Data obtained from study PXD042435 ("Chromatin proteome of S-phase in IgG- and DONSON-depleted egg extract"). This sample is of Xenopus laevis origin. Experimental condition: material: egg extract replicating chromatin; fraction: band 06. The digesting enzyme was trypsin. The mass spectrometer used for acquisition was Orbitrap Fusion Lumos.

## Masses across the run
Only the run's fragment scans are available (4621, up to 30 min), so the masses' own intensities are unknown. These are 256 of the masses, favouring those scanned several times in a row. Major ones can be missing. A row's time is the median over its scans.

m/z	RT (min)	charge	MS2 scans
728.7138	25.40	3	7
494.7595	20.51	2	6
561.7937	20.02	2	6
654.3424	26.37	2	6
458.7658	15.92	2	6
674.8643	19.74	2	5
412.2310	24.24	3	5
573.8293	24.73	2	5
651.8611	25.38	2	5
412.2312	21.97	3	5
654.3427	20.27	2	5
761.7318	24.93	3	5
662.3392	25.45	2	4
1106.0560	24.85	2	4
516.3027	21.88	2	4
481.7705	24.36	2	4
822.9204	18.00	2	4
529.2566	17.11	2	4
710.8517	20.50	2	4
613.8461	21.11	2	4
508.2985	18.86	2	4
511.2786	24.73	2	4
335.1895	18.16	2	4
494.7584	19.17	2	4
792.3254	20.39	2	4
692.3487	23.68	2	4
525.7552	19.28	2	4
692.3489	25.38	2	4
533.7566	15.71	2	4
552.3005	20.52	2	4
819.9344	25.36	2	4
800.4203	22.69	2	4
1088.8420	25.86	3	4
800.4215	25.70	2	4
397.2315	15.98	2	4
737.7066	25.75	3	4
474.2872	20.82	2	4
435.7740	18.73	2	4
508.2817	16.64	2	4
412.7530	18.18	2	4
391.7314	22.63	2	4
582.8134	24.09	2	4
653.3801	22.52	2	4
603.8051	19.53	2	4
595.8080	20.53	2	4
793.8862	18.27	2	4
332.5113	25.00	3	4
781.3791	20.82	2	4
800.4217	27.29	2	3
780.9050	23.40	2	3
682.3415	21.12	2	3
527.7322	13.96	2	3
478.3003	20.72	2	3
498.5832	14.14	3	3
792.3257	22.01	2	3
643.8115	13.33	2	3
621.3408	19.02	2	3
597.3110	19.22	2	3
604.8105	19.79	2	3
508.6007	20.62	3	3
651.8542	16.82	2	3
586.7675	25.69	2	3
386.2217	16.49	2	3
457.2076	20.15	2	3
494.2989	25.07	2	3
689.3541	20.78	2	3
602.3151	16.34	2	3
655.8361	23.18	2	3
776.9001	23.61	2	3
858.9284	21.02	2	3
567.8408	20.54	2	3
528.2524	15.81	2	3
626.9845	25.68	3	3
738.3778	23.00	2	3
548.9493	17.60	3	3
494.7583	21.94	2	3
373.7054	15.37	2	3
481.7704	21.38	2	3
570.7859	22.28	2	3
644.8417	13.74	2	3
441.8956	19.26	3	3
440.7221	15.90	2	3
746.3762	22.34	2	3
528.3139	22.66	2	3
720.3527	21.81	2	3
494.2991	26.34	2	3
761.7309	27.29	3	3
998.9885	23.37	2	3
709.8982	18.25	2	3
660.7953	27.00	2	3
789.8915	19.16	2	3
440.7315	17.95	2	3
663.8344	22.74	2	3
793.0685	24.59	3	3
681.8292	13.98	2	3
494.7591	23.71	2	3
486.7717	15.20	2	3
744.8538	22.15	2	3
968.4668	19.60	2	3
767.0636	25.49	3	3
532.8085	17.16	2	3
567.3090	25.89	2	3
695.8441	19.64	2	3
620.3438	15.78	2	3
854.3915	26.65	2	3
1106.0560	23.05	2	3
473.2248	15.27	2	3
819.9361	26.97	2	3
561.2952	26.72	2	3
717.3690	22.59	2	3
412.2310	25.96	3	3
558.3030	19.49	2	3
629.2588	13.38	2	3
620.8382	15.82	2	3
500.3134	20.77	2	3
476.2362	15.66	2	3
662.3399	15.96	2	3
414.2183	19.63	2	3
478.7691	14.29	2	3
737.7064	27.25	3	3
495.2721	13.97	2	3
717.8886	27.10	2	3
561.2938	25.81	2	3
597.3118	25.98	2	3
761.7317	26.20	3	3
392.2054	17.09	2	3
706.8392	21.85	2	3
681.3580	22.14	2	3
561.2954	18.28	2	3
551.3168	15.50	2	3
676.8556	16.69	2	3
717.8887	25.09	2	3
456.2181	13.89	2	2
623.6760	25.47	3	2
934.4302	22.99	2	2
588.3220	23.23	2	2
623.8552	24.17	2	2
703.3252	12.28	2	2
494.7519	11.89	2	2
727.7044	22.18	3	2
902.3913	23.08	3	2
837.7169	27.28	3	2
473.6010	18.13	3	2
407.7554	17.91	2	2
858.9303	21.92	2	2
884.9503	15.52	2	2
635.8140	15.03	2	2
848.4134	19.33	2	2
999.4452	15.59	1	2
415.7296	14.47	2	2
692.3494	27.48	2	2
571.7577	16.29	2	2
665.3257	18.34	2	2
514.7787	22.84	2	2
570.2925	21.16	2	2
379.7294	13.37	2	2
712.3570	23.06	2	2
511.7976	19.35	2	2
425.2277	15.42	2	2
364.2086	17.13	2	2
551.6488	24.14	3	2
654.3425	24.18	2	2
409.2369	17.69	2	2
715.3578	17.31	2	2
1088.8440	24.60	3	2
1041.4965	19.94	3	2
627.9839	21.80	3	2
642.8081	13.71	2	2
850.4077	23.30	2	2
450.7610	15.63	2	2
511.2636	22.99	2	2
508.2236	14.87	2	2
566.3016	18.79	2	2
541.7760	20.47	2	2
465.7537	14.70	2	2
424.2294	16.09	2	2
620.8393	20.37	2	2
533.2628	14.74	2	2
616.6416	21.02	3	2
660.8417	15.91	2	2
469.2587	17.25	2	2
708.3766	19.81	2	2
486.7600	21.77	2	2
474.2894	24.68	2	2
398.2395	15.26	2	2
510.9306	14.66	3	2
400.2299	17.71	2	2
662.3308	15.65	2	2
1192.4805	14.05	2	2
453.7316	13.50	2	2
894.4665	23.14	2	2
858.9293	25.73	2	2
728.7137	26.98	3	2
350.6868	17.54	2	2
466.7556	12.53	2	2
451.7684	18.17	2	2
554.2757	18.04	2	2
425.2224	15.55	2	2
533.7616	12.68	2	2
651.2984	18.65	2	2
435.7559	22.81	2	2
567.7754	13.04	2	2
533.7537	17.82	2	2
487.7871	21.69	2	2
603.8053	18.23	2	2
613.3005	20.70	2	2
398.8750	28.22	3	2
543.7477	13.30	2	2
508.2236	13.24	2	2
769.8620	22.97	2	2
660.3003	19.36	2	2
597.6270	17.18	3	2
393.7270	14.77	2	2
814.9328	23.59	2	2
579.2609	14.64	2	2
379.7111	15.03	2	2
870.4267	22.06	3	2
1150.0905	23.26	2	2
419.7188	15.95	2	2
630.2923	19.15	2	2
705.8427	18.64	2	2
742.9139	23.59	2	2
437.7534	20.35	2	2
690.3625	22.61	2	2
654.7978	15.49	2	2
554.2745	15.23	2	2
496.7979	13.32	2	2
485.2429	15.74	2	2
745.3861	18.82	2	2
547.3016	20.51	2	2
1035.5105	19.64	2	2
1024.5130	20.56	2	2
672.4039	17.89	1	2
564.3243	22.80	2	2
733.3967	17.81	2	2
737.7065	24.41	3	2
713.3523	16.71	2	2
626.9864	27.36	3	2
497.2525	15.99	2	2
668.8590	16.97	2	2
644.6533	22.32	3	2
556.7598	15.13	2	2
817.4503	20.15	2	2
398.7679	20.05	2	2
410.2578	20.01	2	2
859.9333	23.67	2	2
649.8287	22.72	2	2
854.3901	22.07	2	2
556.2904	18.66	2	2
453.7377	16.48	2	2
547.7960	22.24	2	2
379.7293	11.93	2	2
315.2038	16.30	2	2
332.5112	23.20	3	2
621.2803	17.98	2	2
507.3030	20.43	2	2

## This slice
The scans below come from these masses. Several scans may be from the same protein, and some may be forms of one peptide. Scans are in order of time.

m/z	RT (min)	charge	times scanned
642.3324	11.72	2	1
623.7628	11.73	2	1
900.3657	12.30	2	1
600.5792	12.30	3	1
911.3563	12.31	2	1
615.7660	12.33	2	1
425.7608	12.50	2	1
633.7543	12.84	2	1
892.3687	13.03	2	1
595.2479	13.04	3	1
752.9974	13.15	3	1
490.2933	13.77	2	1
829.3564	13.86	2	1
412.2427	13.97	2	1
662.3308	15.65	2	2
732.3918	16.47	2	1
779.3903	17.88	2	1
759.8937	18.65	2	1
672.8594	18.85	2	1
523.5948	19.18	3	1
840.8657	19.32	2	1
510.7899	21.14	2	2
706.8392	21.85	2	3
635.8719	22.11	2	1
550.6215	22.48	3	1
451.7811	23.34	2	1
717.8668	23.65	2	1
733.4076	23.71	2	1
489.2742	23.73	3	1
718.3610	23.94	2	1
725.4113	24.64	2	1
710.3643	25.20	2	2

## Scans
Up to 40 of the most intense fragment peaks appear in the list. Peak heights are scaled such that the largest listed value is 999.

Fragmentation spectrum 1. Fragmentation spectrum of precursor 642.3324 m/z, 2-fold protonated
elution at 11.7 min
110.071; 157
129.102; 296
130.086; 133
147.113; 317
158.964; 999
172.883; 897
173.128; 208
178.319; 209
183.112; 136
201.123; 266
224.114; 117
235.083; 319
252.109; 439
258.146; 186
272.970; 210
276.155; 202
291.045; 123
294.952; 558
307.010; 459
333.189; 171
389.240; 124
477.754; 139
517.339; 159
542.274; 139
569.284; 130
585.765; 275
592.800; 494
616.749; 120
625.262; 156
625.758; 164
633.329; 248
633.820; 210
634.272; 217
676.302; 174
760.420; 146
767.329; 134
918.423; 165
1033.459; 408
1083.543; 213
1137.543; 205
Annotation:
147.113: y1
276.155: y2
389.240: y3
517.339: y4
760.420: y6
477.754: y8++
1083.543: y9
542.274: y9++
592.800: y10++
201.123: b2
767.329: b7
569.284: b10++
129.102: y1-H2O
130.086: y1-NH3
258.146: y2-H2O
183.112: b2-H2O
173.128: a2
633.329: parent-H2O++
633.820: parent-NH3++
110.071: immonium H
Putative IDs:
* VTEGHQDKLEK (prob. 0.99)
Protein: Tripartite motif containing 28 L homeolog isoform X1 (trim28.L, A0A1L8FMQ6)

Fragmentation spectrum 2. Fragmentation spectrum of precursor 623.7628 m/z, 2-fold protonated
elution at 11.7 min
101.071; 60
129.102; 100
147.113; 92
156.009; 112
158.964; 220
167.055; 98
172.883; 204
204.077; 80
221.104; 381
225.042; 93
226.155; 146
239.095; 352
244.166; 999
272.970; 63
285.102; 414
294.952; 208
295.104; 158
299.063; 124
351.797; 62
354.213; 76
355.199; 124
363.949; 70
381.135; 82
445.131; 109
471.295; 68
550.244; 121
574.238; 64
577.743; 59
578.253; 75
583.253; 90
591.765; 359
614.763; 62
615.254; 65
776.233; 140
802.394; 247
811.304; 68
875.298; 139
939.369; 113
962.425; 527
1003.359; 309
Annotation:
147.113: y1
244.166: y2
471.295: y4
802.394: y7
962.425: y8
550.244: y9++
285.102: b2
445.131: b3
776.233: b6
875.298: b7
1003.359: b8
129.102: y1-H2O
226.155: y2-H2O
354.213: y3-H2O
355.199: y3-NH3
221.104: b2-CH4SO
381.135: b3-CH4SO
811.304: b7-CH4SO
939.369: b8-CH4SO
591.765: parent-CH4SO++
614.763: parent-H2O++
615.254: parent-NH3++
101.071: immonium Q
Putative IDs:
* M(+15.99)HC(+57.02)SDEVQPK (prob. 0.99)
Protein: Maternal DNA replication licensing factor mcm6 (mmcm6, Q5FWY4) (or a close relative)

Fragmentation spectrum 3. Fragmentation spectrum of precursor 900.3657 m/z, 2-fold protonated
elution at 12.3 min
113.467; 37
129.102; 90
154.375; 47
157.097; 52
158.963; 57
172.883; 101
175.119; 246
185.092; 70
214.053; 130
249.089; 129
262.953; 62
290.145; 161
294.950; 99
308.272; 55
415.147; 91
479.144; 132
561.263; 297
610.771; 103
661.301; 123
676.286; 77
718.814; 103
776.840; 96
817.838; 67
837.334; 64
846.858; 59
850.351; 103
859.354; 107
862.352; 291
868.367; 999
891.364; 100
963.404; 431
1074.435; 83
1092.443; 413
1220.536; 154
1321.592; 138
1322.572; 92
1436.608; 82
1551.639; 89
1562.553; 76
Annotation:
175.119: y1
290.145: y2
561.263: y5
676.286: y6
862.352: y8
963.404: y9
1092.443: y10
1220.536: y11
610.771: y11++
1321.592: y12
661.301: y12++
1436.608: y13
718.814: y13++
1551.639: y14
249.089: b2
479.144: b4
837.334: b7
1074.435: y10-H2O
185.092: b2-CH4SO
415.147: b4-CH4SO
868.367: parent-CH4SO++
891.364: parent-H2O++
Putative IDs:
* TM(+15.99)DDTKETGEDAAEDR (prob. 0.99)
Protein: Maternal DNA replication licensing factor mcm6 (mmcm6, Q5FWY4)

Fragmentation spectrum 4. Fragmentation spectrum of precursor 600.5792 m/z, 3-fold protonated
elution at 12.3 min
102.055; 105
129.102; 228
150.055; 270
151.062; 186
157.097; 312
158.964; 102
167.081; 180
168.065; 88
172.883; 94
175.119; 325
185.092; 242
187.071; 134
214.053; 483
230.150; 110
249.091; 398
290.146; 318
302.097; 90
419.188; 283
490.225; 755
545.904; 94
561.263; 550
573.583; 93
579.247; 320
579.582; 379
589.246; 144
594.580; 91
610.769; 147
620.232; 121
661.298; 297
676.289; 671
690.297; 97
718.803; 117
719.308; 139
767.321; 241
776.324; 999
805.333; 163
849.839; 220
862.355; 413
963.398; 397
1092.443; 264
The same neutral mass as scan 3, in a different charge state and at about the same time. Recurring here: scan 3's y5, y6, y8, y9, y10, y11++, y12++ and y13++.
Annotation:
175.119: y1
290.146: y2
419.188: y3
490.225: y4
561.263: y5
676.289: y6
805.333: y7
862.355: y8
963.398: y9
1092.443: y10
610.769: y11++
661.298: y12++
718.803: y13++
776.324: y14++
849.839: y15++
249.091: b2
620.232: b11++
767.321: y14-H2O++
185.092: b2-CH4SO
579.247: parent-CH4SO+++
594.580: parent-H2O+++
187.071: internal GE
230.150: internal TK
302.097: internal GED
102.055: immonium E
579.582: parent-CH4SO+++ iso1
719.308: y13++ iso1
Putative IDs:
* TM(+15.99)DDTKETGEDAAEDR (prob. 0.99)
Protein: Maternal DNA replication licensing factor mcm6 (mmcm6, Q5FWY4)

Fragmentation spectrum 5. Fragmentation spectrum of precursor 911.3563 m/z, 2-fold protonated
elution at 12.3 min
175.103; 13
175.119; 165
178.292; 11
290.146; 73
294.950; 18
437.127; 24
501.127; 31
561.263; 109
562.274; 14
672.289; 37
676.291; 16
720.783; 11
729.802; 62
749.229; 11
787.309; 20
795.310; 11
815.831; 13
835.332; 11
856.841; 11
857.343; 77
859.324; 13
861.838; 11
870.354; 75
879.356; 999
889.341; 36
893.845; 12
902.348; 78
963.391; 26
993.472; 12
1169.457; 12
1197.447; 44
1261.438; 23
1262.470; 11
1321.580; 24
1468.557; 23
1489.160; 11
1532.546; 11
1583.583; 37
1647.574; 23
Annotation:
175.119: y1
290.146: y2
561.263: y5
676.291: y6
963.391: y9
1321.580: y12
787.309: y14++
501.127: b4
859.324: b7
1261.438: b11
1532.546: b14
1647.574: b15
437.127: b4-CH4SO
795.310: b7-CH4SO
1197.447: b11-CH4SO
1468.557: b14-CH4SO
1583.583: b15-CH4SO
879.356: parent-CH4SO++
902.348: parent-H2O++
Putative IDs:
* TM(+15.99)DDTKETGEDAAEDR plus a sodium ion in place of a proton (+21.982 Da), site not determined (prob. 0.40)
Protein: Maternal DNA replication licensing factor mcm6 (mmcm6, Q5FWY4), if the peptide is right

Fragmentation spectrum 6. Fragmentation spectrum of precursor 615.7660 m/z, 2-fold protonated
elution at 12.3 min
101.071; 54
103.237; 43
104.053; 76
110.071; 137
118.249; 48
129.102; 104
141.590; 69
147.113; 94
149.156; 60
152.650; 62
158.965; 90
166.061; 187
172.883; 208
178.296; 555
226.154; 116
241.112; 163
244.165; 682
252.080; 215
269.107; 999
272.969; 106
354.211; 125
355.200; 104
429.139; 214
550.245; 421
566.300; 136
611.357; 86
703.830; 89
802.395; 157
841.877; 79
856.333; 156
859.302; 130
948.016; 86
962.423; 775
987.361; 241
Against scan 2, this peptide measures about 15.99 Da lighter. The peaks in common include that scan's y1, y2, y7, y8 and y9++. Moved by the same mass: scan 2's b2 to 269.107, b3 to 429.139, b7 to 859.302, b8 to 987.361.
Annotation:
147.113: y1
244.165: y2
802.395: y7
962.423: y8
550.245: y9++
269.107: b2
429.139: b3
859.302: b7
987.361: b8
129.102: y1-H2O
226.154: y2-H2O
354.211: y3-H2O
355.200: y3-NH3
241.112: a2
101.071: immonium Q
104.053: immonium M
110.071: immonium H
Putative IDs:
* MHC(+57.02)SDEVQPK (prob. 0.99)
Protein: Maternal DNA replication licensing factor mcm6 (mmcm6, Q5FWY4) (or a close relative)

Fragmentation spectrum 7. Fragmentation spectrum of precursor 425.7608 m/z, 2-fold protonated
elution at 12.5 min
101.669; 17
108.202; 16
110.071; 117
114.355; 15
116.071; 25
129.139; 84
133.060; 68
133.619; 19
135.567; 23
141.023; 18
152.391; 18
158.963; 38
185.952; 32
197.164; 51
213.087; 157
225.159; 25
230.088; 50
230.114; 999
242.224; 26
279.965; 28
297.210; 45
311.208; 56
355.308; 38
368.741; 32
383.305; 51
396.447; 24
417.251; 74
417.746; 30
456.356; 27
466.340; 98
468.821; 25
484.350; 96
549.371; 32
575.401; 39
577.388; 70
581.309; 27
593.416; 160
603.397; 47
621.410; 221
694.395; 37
Annotation: nothing assigned
Putative IDs: no confident match

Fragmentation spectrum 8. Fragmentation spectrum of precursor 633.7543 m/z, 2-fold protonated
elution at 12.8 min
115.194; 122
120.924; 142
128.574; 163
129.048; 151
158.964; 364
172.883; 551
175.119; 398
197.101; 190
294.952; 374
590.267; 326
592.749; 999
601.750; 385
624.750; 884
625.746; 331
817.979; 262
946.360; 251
Annotation: nothing assigned
Putative IDs: none found

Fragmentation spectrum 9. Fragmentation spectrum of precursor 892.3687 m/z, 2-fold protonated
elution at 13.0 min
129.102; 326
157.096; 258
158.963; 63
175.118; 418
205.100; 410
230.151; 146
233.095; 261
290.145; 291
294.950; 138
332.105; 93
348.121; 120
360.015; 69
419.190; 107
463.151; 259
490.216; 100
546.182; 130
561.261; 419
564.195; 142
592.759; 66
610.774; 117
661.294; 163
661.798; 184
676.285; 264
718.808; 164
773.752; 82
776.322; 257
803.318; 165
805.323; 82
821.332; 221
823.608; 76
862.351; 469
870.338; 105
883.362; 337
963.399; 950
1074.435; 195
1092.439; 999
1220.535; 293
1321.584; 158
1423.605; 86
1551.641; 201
Against scan 4, the neutral mass is about 15.99 Da lighter. Shared peaks include that scan's y7, y8, y9, y10, y11++, y12++, y13++ and y14++. Moved by the same mass: scan 4's b2 to 233.095.
Annotation:
175.118: y1
290.145: y2
419.190: y3
561.261: y5
676.285: y6
805.323: y7
862.351: y8
963.399: y9
1092.439: y10
1220.535: y11
610.774: y11++
1321.584: y12
661.294: y12++
718.808: y13++
1551.641: y14
776.322: y14++
233.095: b2
348.121: b3
463.151: b4
564.195: b5
821.332: b7
1074.435: y10-H2O
546.182: b5-H2O
803.318: b7-H2O
205.100: a2
883.362: parent-H2O++
230.151: internal TK
332.105: internal DDT
661.798: y12++ iso1
Putative IDs:
* TMDDTKETGEDAAEDR (prob. 0.99)
Protein: Maternal DNA replication licensing factor mcm6 (mmcm6, Q5FWY4)

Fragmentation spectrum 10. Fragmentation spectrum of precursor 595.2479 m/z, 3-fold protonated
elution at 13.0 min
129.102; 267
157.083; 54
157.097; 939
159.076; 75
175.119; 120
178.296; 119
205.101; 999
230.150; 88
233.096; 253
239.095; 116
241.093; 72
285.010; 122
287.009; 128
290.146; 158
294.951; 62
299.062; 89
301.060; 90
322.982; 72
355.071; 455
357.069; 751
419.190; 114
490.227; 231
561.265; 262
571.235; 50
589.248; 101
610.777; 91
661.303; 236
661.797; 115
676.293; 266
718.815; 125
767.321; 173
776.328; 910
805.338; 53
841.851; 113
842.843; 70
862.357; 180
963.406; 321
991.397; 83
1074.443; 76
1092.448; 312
The same neutral mass as scan 9, in a different charge state and at about the same time. The peaks in common include that scan's y7, y8, y9, y10, y11++, y12++, y13++ and y14++.
Annotation:
175.119: y1
290.146: y2
419.190: y3
490.227: y4
561.265: y5
676.293: y6
805.338: y7
862.357: y8
963.406: y9
1092.448: y10
610.777: y11++
661.303: y12++
718.815: y13++
776.328: y14++
841.851: y15++
233.096: b2
1074.443: y10-H2O
767.321: y14-H2O++
205.101: a2
589.248: parent-H2O+++
159.076: internal TG
230.150: internal TK
Putative IDs:
* TMDDTKETGEDAAEDR (prob. 0.99)
Protein: Maternal DNA replication licensing factor mcm6 (mmcm6, Q5FWY4)

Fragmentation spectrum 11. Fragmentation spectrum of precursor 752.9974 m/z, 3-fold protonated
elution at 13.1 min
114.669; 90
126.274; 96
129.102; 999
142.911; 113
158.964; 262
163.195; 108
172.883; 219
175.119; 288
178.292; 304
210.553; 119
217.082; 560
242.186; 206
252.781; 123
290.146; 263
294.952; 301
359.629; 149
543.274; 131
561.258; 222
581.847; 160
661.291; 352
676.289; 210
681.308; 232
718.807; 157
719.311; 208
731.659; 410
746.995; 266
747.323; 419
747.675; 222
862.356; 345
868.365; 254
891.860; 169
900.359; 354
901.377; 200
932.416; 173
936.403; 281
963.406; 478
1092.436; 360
Compared with scan 3, the neutral mass is about 457.25 Da heavier. Recurring here: that scan's y2, y5, y6, y8, y9, y10, y12++ and y13++. Shifted by that mass: scan 3's b4 to 936.403 (b8 here).
Annotation:
175.119: y1
290.146: y2
561.258: y5
676.289: y6
862.356: y8
963.406: y9
1092.436: y10
661.291: y12++
718.807: y13++
900.359: y16++
217.082: b2
936.403: b8
868.365: y16-CH4SO++
891.860: y16-NH3++
731.659: parent-CH4SO+++
746.995: parent-H2O+++
747.323: parent-NH3+++
242.186: internal LK
719.311: y13++ iso1
Putative IDs:
* SELKTM(+15.99)DDTKETGEDAAEDR (prob. 0.99)
Protein: Maternal DNA replication licensing factor mcm6 (mmcm6, Q5FWY4)

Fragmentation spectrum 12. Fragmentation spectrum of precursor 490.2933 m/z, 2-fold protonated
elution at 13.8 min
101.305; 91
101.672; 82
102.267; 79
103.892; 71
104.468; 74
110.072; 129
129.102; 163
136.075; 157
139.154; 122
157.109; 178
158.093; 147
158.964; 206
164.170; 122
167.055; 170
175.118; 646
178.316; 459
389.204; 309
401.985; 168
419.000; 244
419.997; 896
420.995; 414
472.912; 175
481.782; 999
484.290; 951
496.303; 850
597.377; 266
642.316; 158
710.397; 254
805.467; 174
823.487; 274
Annotation:
175.118: y1
496.303: y4
710.397: y6
823.487: y7
484.290: b4
597.377: b5
805.467: b7
157.109: y1-H2O
158.093: y1-NH3
481.782: parent-NH3++
110.072: immonium H
Putative IDs:
* RIVDLHAR (prob. 0.99)
Protein: Maternal DNA replication licensing factor mcm6 (mmcm6, Q5FWY4)

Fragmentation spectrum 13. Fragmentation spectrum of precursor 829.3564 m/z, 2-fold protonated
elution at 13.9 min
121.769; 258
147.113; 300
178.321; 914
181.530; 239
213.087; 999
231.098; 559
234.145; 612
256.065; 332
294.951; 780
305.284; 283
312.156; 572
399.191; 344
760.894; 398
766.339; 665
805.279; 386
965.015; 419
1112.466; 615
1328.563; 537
Annotation:
147.113: y1
234.145: y2
1112.466: y9
231.098: b2
213.087: b2-H2O
312.156: b3-H2O
399.191: b4-H2O
Putative IDs:
* ETVSEESNQM(+15.99)C(+57.02)LSK (prob. 0.90)
Protein: Elongation factor 2 (eef2.S, A0A8J0UBF2)

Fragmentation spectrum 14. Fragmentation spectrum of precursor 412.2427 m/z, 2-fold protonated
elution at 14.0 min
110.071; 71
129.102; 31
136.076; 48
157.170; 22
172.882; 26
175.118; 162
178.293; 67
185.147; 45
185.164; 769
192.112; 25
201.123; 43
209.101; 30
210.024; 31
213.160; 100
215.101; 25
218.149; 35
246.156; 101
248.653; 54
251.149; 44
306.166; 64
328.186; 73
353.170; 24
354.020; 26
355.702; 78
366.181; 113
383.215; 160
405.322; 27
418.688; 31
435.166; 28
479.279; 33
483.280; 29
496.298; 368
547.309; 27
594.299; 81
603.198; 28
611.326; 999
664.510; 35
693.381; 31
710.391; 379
Compared with scan 12, this peptide measures about 156.10 Da lighter. Recurring here: scan 12's y1, y4 and y6. Moved by the same mass: that scan's b4 to 328.186 (b3 here).
Annotation:
175.118: y1
246.156: y2
383.215: y3
496.298: y4
248.653: y4++
611.326: y5
306.166: y5++
710.391: y6
355.702: y6++
213.160: b2
328.186: b3
594.299: y5-NH3
185.164: a2
209.101: internal HA
215.101: internal VD
251.149: internal LH
110.071: immonium H
Putative IDs:
* IVDLHAR (prob. 0.99)
Protein: Maternal DNA replication licensing factor mcm6 (mmcm6, Q5FWY4)

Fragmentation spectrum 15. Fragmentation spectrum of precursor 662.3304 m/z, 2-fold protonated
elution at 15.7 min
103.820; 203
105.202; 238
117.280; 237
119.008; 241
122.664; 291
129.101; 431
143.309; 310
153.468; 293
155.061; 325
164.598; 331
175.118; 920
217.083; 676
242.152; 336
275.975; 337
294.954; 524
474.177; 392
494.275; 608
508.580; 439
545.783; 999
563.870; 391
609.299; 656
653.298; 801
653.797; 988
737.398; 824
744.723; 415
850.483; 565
Annotation:
175.118: y1
494.275: y4
609.299: y5
737.398: y6
850.483: y7
217.083: b2
474.177: b4
545.783: y9-NH3++
Putative IDs:
* SEQELKDTFAR (prob. 0.99)
Protein: 26S proteasome non-ATPase regulatory subunit 2 (XELAEV_18027426mg, A0A974HKA0)

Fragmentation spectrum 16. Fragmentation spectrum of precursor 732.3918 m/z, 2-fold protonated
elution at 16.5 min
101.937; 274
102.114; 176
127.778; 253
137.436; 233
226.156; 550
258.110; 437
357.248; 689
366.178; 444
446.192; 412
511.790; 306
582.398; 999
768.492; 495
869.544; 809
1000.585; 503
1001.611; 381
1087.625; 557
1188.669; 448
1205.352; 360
Annotation:
357.248: y3
582.398: y5
768.492: y7
869.544: y8
1000.585: y9
1087.625: y10
1188.669: y11
258.110: b3-H2O
446.192: b5-H2O
226.156: internal PK
Putative IDs:
* SSTTSMTSVPKPLK (prob. 0.99)
Protein: 26S proteasome non-ATPase regulatory subunit 2 (XELAEV_18027426mg, A0A974HKA0)

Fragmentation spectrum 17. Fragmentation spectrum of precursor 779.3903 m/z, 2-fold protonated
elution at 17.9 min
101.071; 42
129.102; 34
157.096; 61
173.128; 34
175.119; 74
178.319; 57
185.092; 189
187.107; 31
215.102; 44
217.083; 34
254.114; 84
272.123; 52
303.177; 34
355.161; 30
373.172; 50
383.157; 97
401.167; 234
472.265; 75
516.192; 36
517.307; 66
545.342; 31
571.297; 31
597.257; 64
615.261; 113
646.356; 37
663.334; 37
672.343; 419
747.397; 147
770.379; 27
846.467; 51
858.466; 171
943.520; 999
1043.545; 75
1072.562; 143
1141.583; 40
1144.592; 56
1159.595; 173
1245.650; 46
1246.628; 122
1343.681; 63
Annotation:
175.119: y1
303.177: y2
517.307: y4
646.356: y5
747.397: y6
846.467: y7
943.520: y8
472.265: y8++
1072.562: y9
1159.595: y10
1246.628: y11
1343.681: y12
672.343: y12++
215.102: b2
615.261: b6
1141.583: y10-H2O
571.297: y10-H2O++
663.334: y12-H2O++
597.257: b6-H2O
187.107: a2
770.379: parent-H2O++
157.096: internal PS-CO
185.092: internal PS
217.083: internal SE
254.114: internal PSS-H2O
272.123: internal PSS
401.167: internal PSSE
101.071: immonium Q
Putative IDs:
* VDPSSEPVTETIQR (prob. 0.99)
Protein: Tripartite motif containing 28 L homeolog isoform X1 (trim28.L, A0A1L8FMQ6)

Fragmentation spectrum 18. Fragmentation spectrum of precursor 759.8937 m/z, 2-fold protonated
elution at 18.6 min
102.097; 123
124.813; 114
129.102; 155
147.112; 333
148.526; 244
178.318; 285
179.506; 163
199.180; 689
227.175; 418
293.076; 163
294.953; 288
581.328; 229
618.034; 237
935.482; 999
Annotation:
147.112: y1
581.328: y5
935.482: y8
227.175: b2
129.102: y1-H2O
199.180: a2
Putative IDs:
* ILENNPEQYTAVK (prob. 0.90)
Protein: RNA helicase (XELAEV_18012344mg, A0A974DNL4)

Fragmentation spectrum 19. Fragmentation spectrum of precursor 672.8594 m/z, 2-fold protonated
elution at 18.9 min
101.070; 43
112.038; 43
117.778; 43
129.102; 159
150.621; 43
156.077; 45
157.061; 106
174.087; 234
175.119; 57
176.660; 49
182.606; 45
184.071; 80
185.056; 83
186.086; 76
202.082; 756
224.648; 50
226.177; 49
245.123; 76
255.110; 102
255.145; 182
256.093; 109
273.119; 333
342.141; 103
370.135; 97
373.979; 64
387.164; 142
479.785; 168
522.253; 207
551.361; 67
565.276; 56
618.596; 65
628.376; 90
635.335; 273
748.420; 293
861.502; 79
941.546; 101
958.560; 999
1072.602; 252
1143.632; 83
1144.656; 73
Annotation:
522.253: y5
635.335: y6
748.420: y7
861.502: y8
958.560: y9
479.785: y9++
1072.602: y10
1143.632: y11
202.082: b2
273.119: b3
387.164: b4
129.102: y1-H2O
184.071: b2-H2O
185.056: b2-NH3
255.110: b3-H2O
256.093: b3-NH3
370.135: b4-NH3
174.087: a2
245.123: a3
186.086: internal AN
Putative IDs:
* NSANPLLLNSSSK (prob. 0.99)
Protein: Nucleoporin 88kDa S homeolog (nup88.S, Q6DDV7)

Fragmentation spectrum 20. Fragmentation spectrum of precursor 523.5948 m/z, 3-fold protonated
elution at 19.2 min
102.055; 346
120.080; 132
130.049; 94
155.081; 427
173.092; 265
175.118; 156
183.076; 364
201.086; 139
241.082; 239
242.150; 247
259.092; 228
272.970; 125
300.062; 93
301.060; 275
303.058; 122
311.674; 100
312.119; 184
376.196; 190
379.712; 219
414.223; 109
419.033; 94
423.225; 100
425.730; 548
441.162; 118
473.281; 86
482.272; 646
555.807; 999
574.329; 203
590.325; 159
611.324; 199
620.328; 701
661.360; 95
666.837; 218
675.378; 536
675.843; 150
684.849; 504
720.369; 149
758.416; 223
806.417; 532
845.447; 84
Annotation:
175.118: y1
311.674: y4++
376.196: y5++
425.730: y6++
482.272: y7++
555.807: y8++
620.328: y9++
684.849: y10++
720.369: y11++
201.086: b2
611.324: y9-H2O++
675.843: y10-H2O++
183.076: b2-H2O
312.119: b3-H2O
441.162: b4-H2O
102.055: a1
173.092: a2
241.082: internal EE-H2O
259.092: internal EE
120.080: immonium F
Putative IDs:
* EAEEFIVEQYRR (prob. 0.99)
Protein: Maternal DNA replication licensing factor mcm6 (mmcm6, Q5FWY4)
Likely also present: AGIMTTLNAR [z=2] - b3 242.150, y4 473.281, y5 574.329, y6 675.378, y7 806.417

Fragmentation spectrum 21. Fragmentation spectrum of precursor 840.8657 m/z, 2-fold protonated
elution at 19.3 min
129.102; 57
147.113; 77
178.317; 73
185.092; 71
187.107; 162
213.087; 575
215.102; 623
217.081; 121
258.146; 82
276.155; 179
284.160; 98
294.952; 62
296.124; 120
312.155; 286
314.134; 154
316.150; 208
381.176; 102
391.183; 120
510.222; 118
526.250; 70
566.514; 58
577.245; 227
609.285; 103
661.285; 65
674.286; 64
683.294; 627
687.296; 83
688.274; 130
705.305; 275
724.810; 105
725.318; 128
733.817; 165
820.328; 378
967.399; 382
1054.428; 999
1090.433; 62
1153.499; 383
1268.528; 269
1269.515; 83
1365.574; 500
Annotation:
147.113: y1
276.155: y2
391.183: y3
577.245: y5
705.305: y6
820.328: y7
967.399: y8
1054.428: y9
1153.499: y10
1268.528: y11
1365.574: y12
683.294: y12++
733.817: y13++
215.102: b2
316.150: b3
129.102: y1-H2O
258.146: y2-H2O
687.296: y6-H2O
688.274: y6-NH3
674.286: y12-H2O++
724.810: y13-H2O++
510.222: b5-H2O
609.285: b6-H2O
187.107: a2
185.092: internal PD-CO
213.087: internal PD
217.081: internal DT
296.124: internal DTP-H2O
312.155: internal PDV
314.134: internal DTP
661.285: internal PDVSFD
725.318: y13-H2O++ iso1
Putative IDs:
* VDTPDVSFDQGEDEK (prob. 0.99)
Protein: Maternal DNA replication licensing factor mcm6 (mmcm6, Q5FWY4)

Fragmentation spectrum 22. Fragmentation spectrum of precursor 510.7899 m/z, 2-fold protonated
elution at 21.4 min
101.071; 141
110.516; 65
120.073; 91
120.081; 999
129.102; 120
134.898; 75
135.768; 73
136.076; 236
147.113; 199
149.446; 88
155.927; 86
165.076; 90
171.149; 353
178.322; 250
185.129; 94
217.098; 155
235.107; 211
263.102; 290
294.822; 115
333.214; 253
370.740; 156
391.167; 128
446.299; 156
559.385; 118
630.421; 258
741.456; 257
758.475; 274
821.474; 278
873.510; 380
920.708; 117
Annotation:
147.113: y1
333.214: y3
446.299: y4
559.385: y5
630.421: y6
758.475: y7
873.510: y8
263.102: b2
391.167: b3
129.102: y1-H2O
741.456: y7-NH3
370.740: y7-H2O++
235.107: a2
185.129: internal AL
101.071: immonium Q
120.081: immonium F
Putative IDs:
* FDQALLSVK (prob. 0.99)
Protein: Nuclear pore complex protein Nup153 (ranbp2.L, A0A8J1MB46)

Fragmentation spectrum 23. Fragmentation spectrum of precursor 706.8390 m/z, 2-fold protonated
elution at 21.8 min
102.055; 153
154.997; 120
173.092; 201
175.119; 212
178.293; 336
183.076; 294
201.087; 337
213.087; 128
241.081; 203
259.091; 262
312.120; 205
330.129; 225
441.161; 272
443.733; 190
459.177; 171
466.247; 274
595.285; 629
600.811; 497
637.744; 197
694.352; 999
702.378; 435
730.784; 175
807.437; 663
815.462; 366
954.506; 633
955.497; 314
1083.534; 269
Annotation:
175.119: y1
466.247: y3
595.285: y4
694.352: y5
807.437: y6
954.506: y7
201.087: b2
330.129: b3
459.177: b4
183.076: b2-H2O
312.120: b3-H2O
441.161: b4-H2O
102.055: a1
173.092: a2
241.081: internal EE-H2O
259.091: internal EE
Putative IDs:
* EAEEFIVEQYR (prob. 0.99)
Protein: Maternal DNA replication licensing factor mcm6 (mmcm6, Q5FWY4)

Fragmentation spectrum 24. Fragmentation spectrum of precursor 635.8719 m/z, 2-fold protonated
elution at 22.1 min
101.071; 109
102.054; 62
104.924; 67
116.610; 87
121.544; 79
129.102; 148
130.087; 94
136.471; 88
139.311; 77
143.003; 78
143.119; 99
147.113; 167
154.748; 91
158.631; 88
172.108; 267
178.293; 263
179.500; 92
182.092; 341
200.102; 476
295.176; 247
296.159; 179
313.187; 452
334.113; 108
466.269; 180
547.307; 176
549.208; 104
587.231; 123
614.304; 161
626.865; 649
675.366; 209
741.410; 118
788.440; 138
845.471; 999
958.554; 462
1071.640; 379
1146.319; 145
Annotation:
147.113: y1
547.307: y5
675.366: y6
845.471: y8
958.554: y9
1071.640: y10
200.102: b2
313.187: b3
129.102: y1-H2O
130.087: y1-NH3
182.092: b2-H2O
295.176: b3-H2O
296.159: b3-NH3
466.269: b5-NH3
101.071: a1
172.108: a2
626.865: parent-H2O++
102.054: immonium E
Putative IDs:
* QAILGIQSEIAK (prob. 0.99)
Protein: Uncharacterized protein LOC431885 isoform X1 (actn1.S, A0A8J0TMH9)

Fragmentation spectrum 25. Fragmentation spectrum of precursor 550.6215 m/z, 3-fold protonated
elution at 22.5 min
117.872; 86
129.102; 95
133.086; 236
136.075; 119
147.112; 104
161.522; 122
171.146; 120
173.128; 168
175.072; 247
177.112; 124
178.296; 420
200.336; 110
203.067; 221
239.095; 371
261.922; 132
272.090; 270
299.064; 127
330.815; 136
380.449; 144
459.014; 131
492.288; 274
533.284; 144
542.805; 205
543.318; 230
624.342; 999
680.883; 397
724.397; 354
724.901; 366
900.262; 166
Annotation:
492.288: y8++
542.805: y9++
624.342: y10++
680.883: y11++
724.397: y12++
203.067: b2
272.090: b3-H2O
175.072: a2
136.075: immonium Y
724.901: y12++ iso1
Putative IDs:
* DSSLYTPALEELRR (prob. 0.90)
Protein: 26S proteasome non-ATPase regulatory subunit 2 (XELAEV_18027426mg, A0A974HKA0)

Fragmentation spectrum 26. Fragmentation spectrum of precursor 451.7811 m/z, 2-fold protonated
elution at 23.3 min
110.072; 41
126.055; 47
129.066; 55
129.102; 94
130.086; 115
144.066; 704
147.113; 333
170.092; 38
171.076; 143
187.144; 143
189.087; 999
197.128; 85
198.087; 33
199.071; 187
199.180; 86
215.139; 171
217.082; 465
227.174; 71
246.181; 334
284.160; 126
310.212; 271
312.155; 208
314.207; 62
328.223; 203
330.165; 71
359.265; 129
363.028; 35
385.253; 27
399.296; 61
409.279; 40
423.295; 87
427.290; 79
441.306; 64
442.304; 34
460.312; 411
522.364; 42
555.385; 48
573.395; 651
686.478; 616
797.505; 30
Annotation:
147.113: y1
246.181: y2
359.265: y3
460.312: y4
573.395: y5
686.478: y6
217.082: b2
330.165: b3
129.102: y1-H2O
130.086: y1-NH3
442.304: y4-H2O
555.385: y5-H2O
199.071: b2-H2O
312.155: b3-H2O
189.087: a2
187.144: internal TL-CO
197.128: internal TL-H2O
199.180: internal LL-CO
215.139: internal TL
227.174: internal LL
310.212: internal TLL-H2O
314.207: internal TLV
328.223: internal TLL
427.290: internal LTLV
441.306: internal LLTL
Putative IDs:
* DTLLTLVK (prob. 0.65)
* DTILTVIK (prob. 0.35)
The evidence is split between these peptides.
Protein: 26S proteasome non-ATPase regulatory subunit 2 (XELAEV_18027426mg, A0A974HKA0), if the peptide is right

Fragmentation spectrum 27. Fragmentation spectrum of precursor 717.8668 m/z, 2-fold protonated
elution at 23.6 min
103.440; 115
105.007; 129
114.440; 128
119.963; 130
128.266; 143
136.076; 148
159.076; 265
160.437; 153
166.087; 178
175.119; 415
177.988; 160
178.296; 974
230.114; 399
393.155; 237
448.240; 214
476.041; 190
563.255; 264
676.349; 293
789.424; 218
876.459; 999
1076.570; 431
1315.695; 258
Annotation:
175.119: y1
448.240: y3
563.255: y4
676.349: y5
789.424: y6
876.459: y7
1076.570: y9
159.076: b2
230.114: b3
Putative IDs:
* TGAESISLLDLC(+57.02)R (prob. 0.99)
Protein: Double-strand-break repair protein rad21 homolog (rad21, O93310)

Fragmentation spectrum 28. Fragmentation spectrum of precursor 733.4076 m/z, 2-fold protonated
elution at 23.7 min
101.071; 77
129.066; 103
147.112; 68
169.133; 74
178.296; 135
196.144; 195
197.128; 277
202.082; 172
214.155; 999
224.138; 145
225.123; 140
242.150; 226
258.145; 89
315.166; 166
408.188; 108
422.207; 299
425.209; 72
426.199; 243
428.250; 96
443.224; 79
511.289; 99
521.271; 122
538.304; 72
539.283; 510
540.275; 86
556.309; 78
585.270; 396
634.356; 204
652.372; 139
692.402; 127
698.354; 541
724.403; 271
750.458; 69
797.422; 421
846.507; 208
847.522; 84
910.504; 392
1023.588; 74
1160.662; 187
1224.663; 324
Annotation:
147.112: y1
422.207: y3
585.270: y4
698.354: y5
797.422: y6
910.504: y7
1023.588: y8
1224.663: y10
242.150: b2
443.224: b4
556.309: b5
258.145: y2-NH3
521.271: y4-CH4SO
634.356: y5-CH4SO
846.507: y7-CH4SO
1160.662: y10-CH4SO
224.138: b2-H2O
225.123: b2-NH3
426.199: b4-NH3
539.283: b5-NH3
652.372: b6-NH3
750.458: b7-H2O
101.071: a1
214.155: a2
724.403: parent-H2O++
202.082: internal SN
315.166: internal ISN
428.250: internal ISNL
Putative IDs:
* QISNLLVLYM(+15.99)QK (prob. 0.99)
Protein: Maternal DNA replication licensing factor mcm6 (mmcm6, Q5FWY4)

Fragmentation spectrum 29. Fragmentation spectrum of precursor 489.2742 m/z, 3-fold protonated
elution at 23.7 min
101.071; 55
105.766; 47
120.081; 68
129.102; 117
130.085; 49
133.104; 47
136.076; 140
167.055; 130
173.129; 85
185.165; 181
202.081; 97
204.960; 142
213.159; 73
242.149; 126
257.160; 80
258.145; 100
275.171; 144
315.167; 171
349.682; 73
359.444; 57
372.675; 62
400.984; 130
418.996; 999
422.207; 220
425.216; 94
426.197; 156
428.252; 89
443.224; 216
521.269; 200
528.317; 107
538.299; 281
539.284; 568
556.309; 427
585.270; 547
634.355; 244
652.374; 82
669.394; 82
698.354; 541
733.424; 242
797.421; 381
Same neutral mass as scan 28, in a different charge state and at about the same time. The peaks in common include scan 28's b2, b4, b5, y3, y4, y5 and y6.
Annotation:
275.171: y2
422.207: y3
585.270: y4
698.354: y5
349.682: y5++
797.421: y6
242.149: b2
443.224: b4
556.309: b5
669.394: b6
129.102: y1-H2O
130.085: y1-NH3
257.160: y2-H2O
258.145: y2-NH3
521.269: y4-CH4SO
634.355: y5-CH4SO
733.424: y6-CH4SO
425.216: b4-H2O
426.197: b4-NH3
538.299: b5-H2O
539.284: b5-NH3
101.071: a1
528.317: a5
185.165: internal LV-CO
202.081: internal SN
213.159: internal LV
315.167: internal ISN
428.252: internal ISNL
136.076: immonium Y
Putative IDs:
* QISNLLVLYM(+15.99)QK (prob. 0.99)
Protein: Maternal DNA replication licensing factor mcm6 (mmcm6, Q5FWY4)

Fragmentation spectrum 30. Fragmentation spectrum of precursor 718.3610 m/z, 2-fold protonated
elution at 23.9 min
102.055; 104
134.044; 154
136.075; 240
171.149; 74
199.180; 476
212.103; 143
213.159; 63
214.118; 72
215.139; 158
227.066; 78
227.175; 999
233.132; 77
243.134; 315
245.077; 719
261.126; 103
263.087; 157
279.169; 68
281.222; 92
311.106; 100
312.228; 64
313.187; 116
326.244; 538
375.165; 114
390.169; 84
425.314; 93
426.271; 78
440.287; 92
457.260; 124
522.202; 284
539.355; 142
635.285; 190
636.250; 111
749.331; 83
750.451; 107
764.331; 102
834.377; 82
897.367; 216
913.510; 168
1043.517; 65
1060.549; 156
Annotation:
134.044: y1
263.087: y2
897.367: y7
227.175: b2
326.244: b3
425.314: b4
539.355: b5
750.451: b7
913.510: b8
1060.549: b9
245.077: y2-H2O
1043.517: b9-NH3
199.180: a2
212.103: internal NP
213.159: internal LV
214.118: internal VN
215.139: internal LE-CO
233.132: internal M(+15.99)L-CO
243.134: internal LE
261.126: internal M(+15.99)L
311.106: internal YM(+15.99)
312.228: internal LVV
313.187: internal VVN
375.165: internal PNY
390.169: internal M(+15.99)LE
426.271: internal LVVN
522.202: internal PNYM(+15.99)
635.285: internal PNYM(+15.99)L
764.331: internal PNYM(+15.99)LE
102.055: immonium E
136.075: immonium Y
Putative IDs:
* ILVVNPNYM(+15.99)LED (prob. 0.99)
Protein: Maternal DNA replication licensing factor mcm6 (mmcm6, Q5FWY4)

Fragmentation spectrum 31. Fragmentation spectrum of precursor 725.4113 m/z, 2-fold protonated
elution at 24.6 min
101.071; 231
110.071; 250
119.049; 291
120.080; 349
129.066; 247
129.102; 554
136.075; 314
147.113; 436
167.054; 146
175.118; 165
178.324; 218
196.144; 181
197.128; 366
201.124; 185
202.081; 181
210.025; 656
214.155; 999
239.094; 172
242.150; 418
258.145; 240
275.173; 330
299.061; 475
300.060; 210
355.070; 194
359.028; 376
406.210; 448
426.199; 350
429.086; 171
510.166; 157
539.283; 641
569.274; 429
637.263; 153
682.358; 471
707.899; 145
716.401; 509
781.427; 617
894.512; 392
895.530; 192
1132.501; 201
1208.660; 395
Against scan 28, this peptide measures about 15.99 Da lighter. Recurring here: scan 28's b2 and y1. Shifted by that mass: scan 28's y3 to 406.210, y4 to 569.274, y5 to 682.358, y6 to 781.427, y7 to 894.512.
Annotation:
147.113: y1
275.173: y2
406.210: y3
569.274: y4
682.358: y5
781.427: y6
894.512: y7
1208.660: y10
242.150: b2
129.102: y1-H2O
258.145: y2-NH3
426.199: b4-NH3
539.283: b5-NH3
101.071: a1
214.155: a2
716.401: parent-H2O++
201.124: internal IS
202.081: internal SN
136.075: immonium Y
Putative IDs:
* QISNLLVLYMQK (prob. 0.99)
Protein: Maternal DNA replication licensing factor mcm6 (mmcm6, Q5FWY4)

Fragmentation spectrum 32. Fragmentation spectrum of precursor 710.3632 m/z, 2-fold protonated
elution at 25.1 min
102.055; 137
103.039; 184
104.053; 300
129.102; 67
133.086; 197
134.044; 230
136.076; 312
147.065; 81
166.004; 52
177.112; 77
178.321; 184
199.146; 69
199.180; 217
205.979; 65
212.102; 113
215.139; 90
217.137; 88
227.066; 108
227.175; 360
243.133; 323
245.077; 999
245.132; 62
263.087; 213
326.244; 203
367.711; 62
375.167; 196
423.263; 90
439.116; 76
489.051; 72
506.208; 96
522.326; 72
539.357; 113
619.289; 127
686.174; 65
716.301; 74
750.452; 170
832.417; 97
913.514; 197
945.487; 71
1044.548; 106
Compared with scan 30, this peptide measures about 16.00 Da lighter. The peaks in common include scan 30's b2, b3, b5, b7, b8, y1 and y2. Shifted by that mass: that scan's b9 to 1044.548.
Annotation:
134.044: y1
263.087: y2
227.175: b2
326.244: b3
539.357: b5
750.452: b7
913.514: b8
1044.548: b9
245.077: y2-H2O
522.326: b5-NH3
199.180: a2
199.146: internal VV
212.102: internal NP
215.139: internal LE-CO
217.137: internal ML-CO
243.133: internal LE
245.132: internal ML
375.167: internal PNY
506.208: internal PNYM
619.289: internal PNYML
102.055: immonium E
104.053: immonium M
136.076: immonium Y
Putative IDs:
* ILVVNPNYMLED (prob. 0.99)
Protein: Maternal DNA replication licensing factor mcm6 (mmcm6, Q5FWY4)

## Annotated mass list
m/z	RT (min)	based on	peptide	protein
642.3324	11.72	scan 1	VTEGHQDKLEK	trim28.L
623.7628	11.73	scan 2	M(+15.99)HC(+57.02)SDEVQPK	mmcm6 (or a close relative)
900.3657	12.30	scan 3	TM(+15.99)DDTKETGEDAAEDR	mmcm6
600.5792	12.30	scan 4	TM(+15.99)DDTKETGEDAAEDR	mmcm6
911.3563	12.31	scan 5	TM(+15.99)DDTKETGEDAAEDR, carrying a sodium ion in place of a proton (+21.982 Da) at an undetermined site (only a guess)	mmcm6, if the peptide is right
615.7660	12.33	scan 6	MHC(+57.02)SDEVQPK	mmcm6 (or a close relative)
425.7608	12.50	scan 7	unknown	-
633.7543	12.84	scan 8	unknown	-
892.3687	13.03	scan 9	TMDDTKETGEDAAEDR	mmcm6
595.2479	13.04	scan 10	TMDDTKETGEDAAEDR	mmcm6
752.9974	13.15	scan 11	SELKTM(+15.99)DDTKETGEDAAEDR	mmcm6
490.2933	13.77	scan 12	RIVDLHAR	mmcm6
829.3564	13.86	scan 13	ETVSEESNQM(+15.99)C(+57.02)LSK	eef2.S
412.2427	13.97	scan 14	IVDLHAR	mmcm6
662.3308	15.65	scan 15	SEQELKDTFAR	26S proteasome non-ATPase regulatory subunit 2 (A0A974HKA0)
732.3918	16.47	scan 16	SSTTSMTSVPKPLK	26S proteasome non-ATPase regulatory subunit 2 (A0A974HKA0)
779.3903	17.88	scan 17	VDPSSEPVTETIQR	trim28.L
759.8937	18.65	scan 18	ILENNPEQYTAVK	RNA helicase (A0A974DNL4)
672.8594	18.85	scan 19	NSANPLLLNSSSK	nup88.S
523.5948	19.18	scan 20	EAEEFIVEQYRR	mmcm6
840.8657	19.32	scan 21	VDTPDVSFDQGEDEK	mmcm6
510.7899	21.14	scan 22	FDQALLSVK	ranbp2.L
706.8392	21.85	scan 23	EAEEFIVEQYR	mmcm6
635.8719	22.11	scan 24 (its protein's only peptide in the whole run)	QAILGIQSEIAK	actn1.S (rests on one peptide)
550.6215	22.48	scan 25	DSSLYTPALEELRR	26S proteasome non-ATPase regulatory subunit 2 (A0A974HKA0)
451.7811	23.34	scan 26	DTLLTLVK (uncertain)	26S proteasome non-ATPase regulatory subunit 2 (A0A974HKA0), if the peptide is right
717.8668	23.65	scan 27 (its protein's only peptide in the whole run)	TGAESISLLDLC(+57.02)R	rad21 (rests on one peptide)
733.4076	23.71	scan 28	QISNLLVLYM(+15.99)QK	mmcm6
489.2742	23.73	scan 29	QISNLLVLYM(+15.99)QK	mmcm6
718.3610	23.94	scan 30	ILVVNPNYM(+15.99)LED	mmcm6
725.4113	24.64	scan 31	QISNLLVLYMQK	mmcm6
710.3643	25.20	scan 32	ILVVNPNYMLED	mmcm6

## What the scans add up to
- Scans 1 and 17: 2 peptides of Tripartite motif containing 28 L homeolog isoform X1 (trim28.L, A0A1L8FMQ6). These scans cover residues 104-117 and 284-294 of its 795 residues.
- Scans 2, 3, 4, 6, 9, 10, 11, 12, 14, 20, 21, 23, 28, 29, 30, 31 and 32: 10 peptides of Maternal DNA replication licensing factor mcm6 (mmcm6, Q5FWY4). These scans cover residues 553-560, 591-602, 636-645, 661-675, 719-730 and 790-821 of its 821 residues. 1 of the peptides could also come from a close relative. Scan 5 may belong here too.
- Scans 15, 16 and 25: 3 peptides of 26S proteasome non-ATPase regulatory subunit 2 (XELAEV_18027426mg, A0A974HKA0). These scans cover residues 62-75, 79-92 and 541-551 of its 899 residues. Scan 26 may belong here too.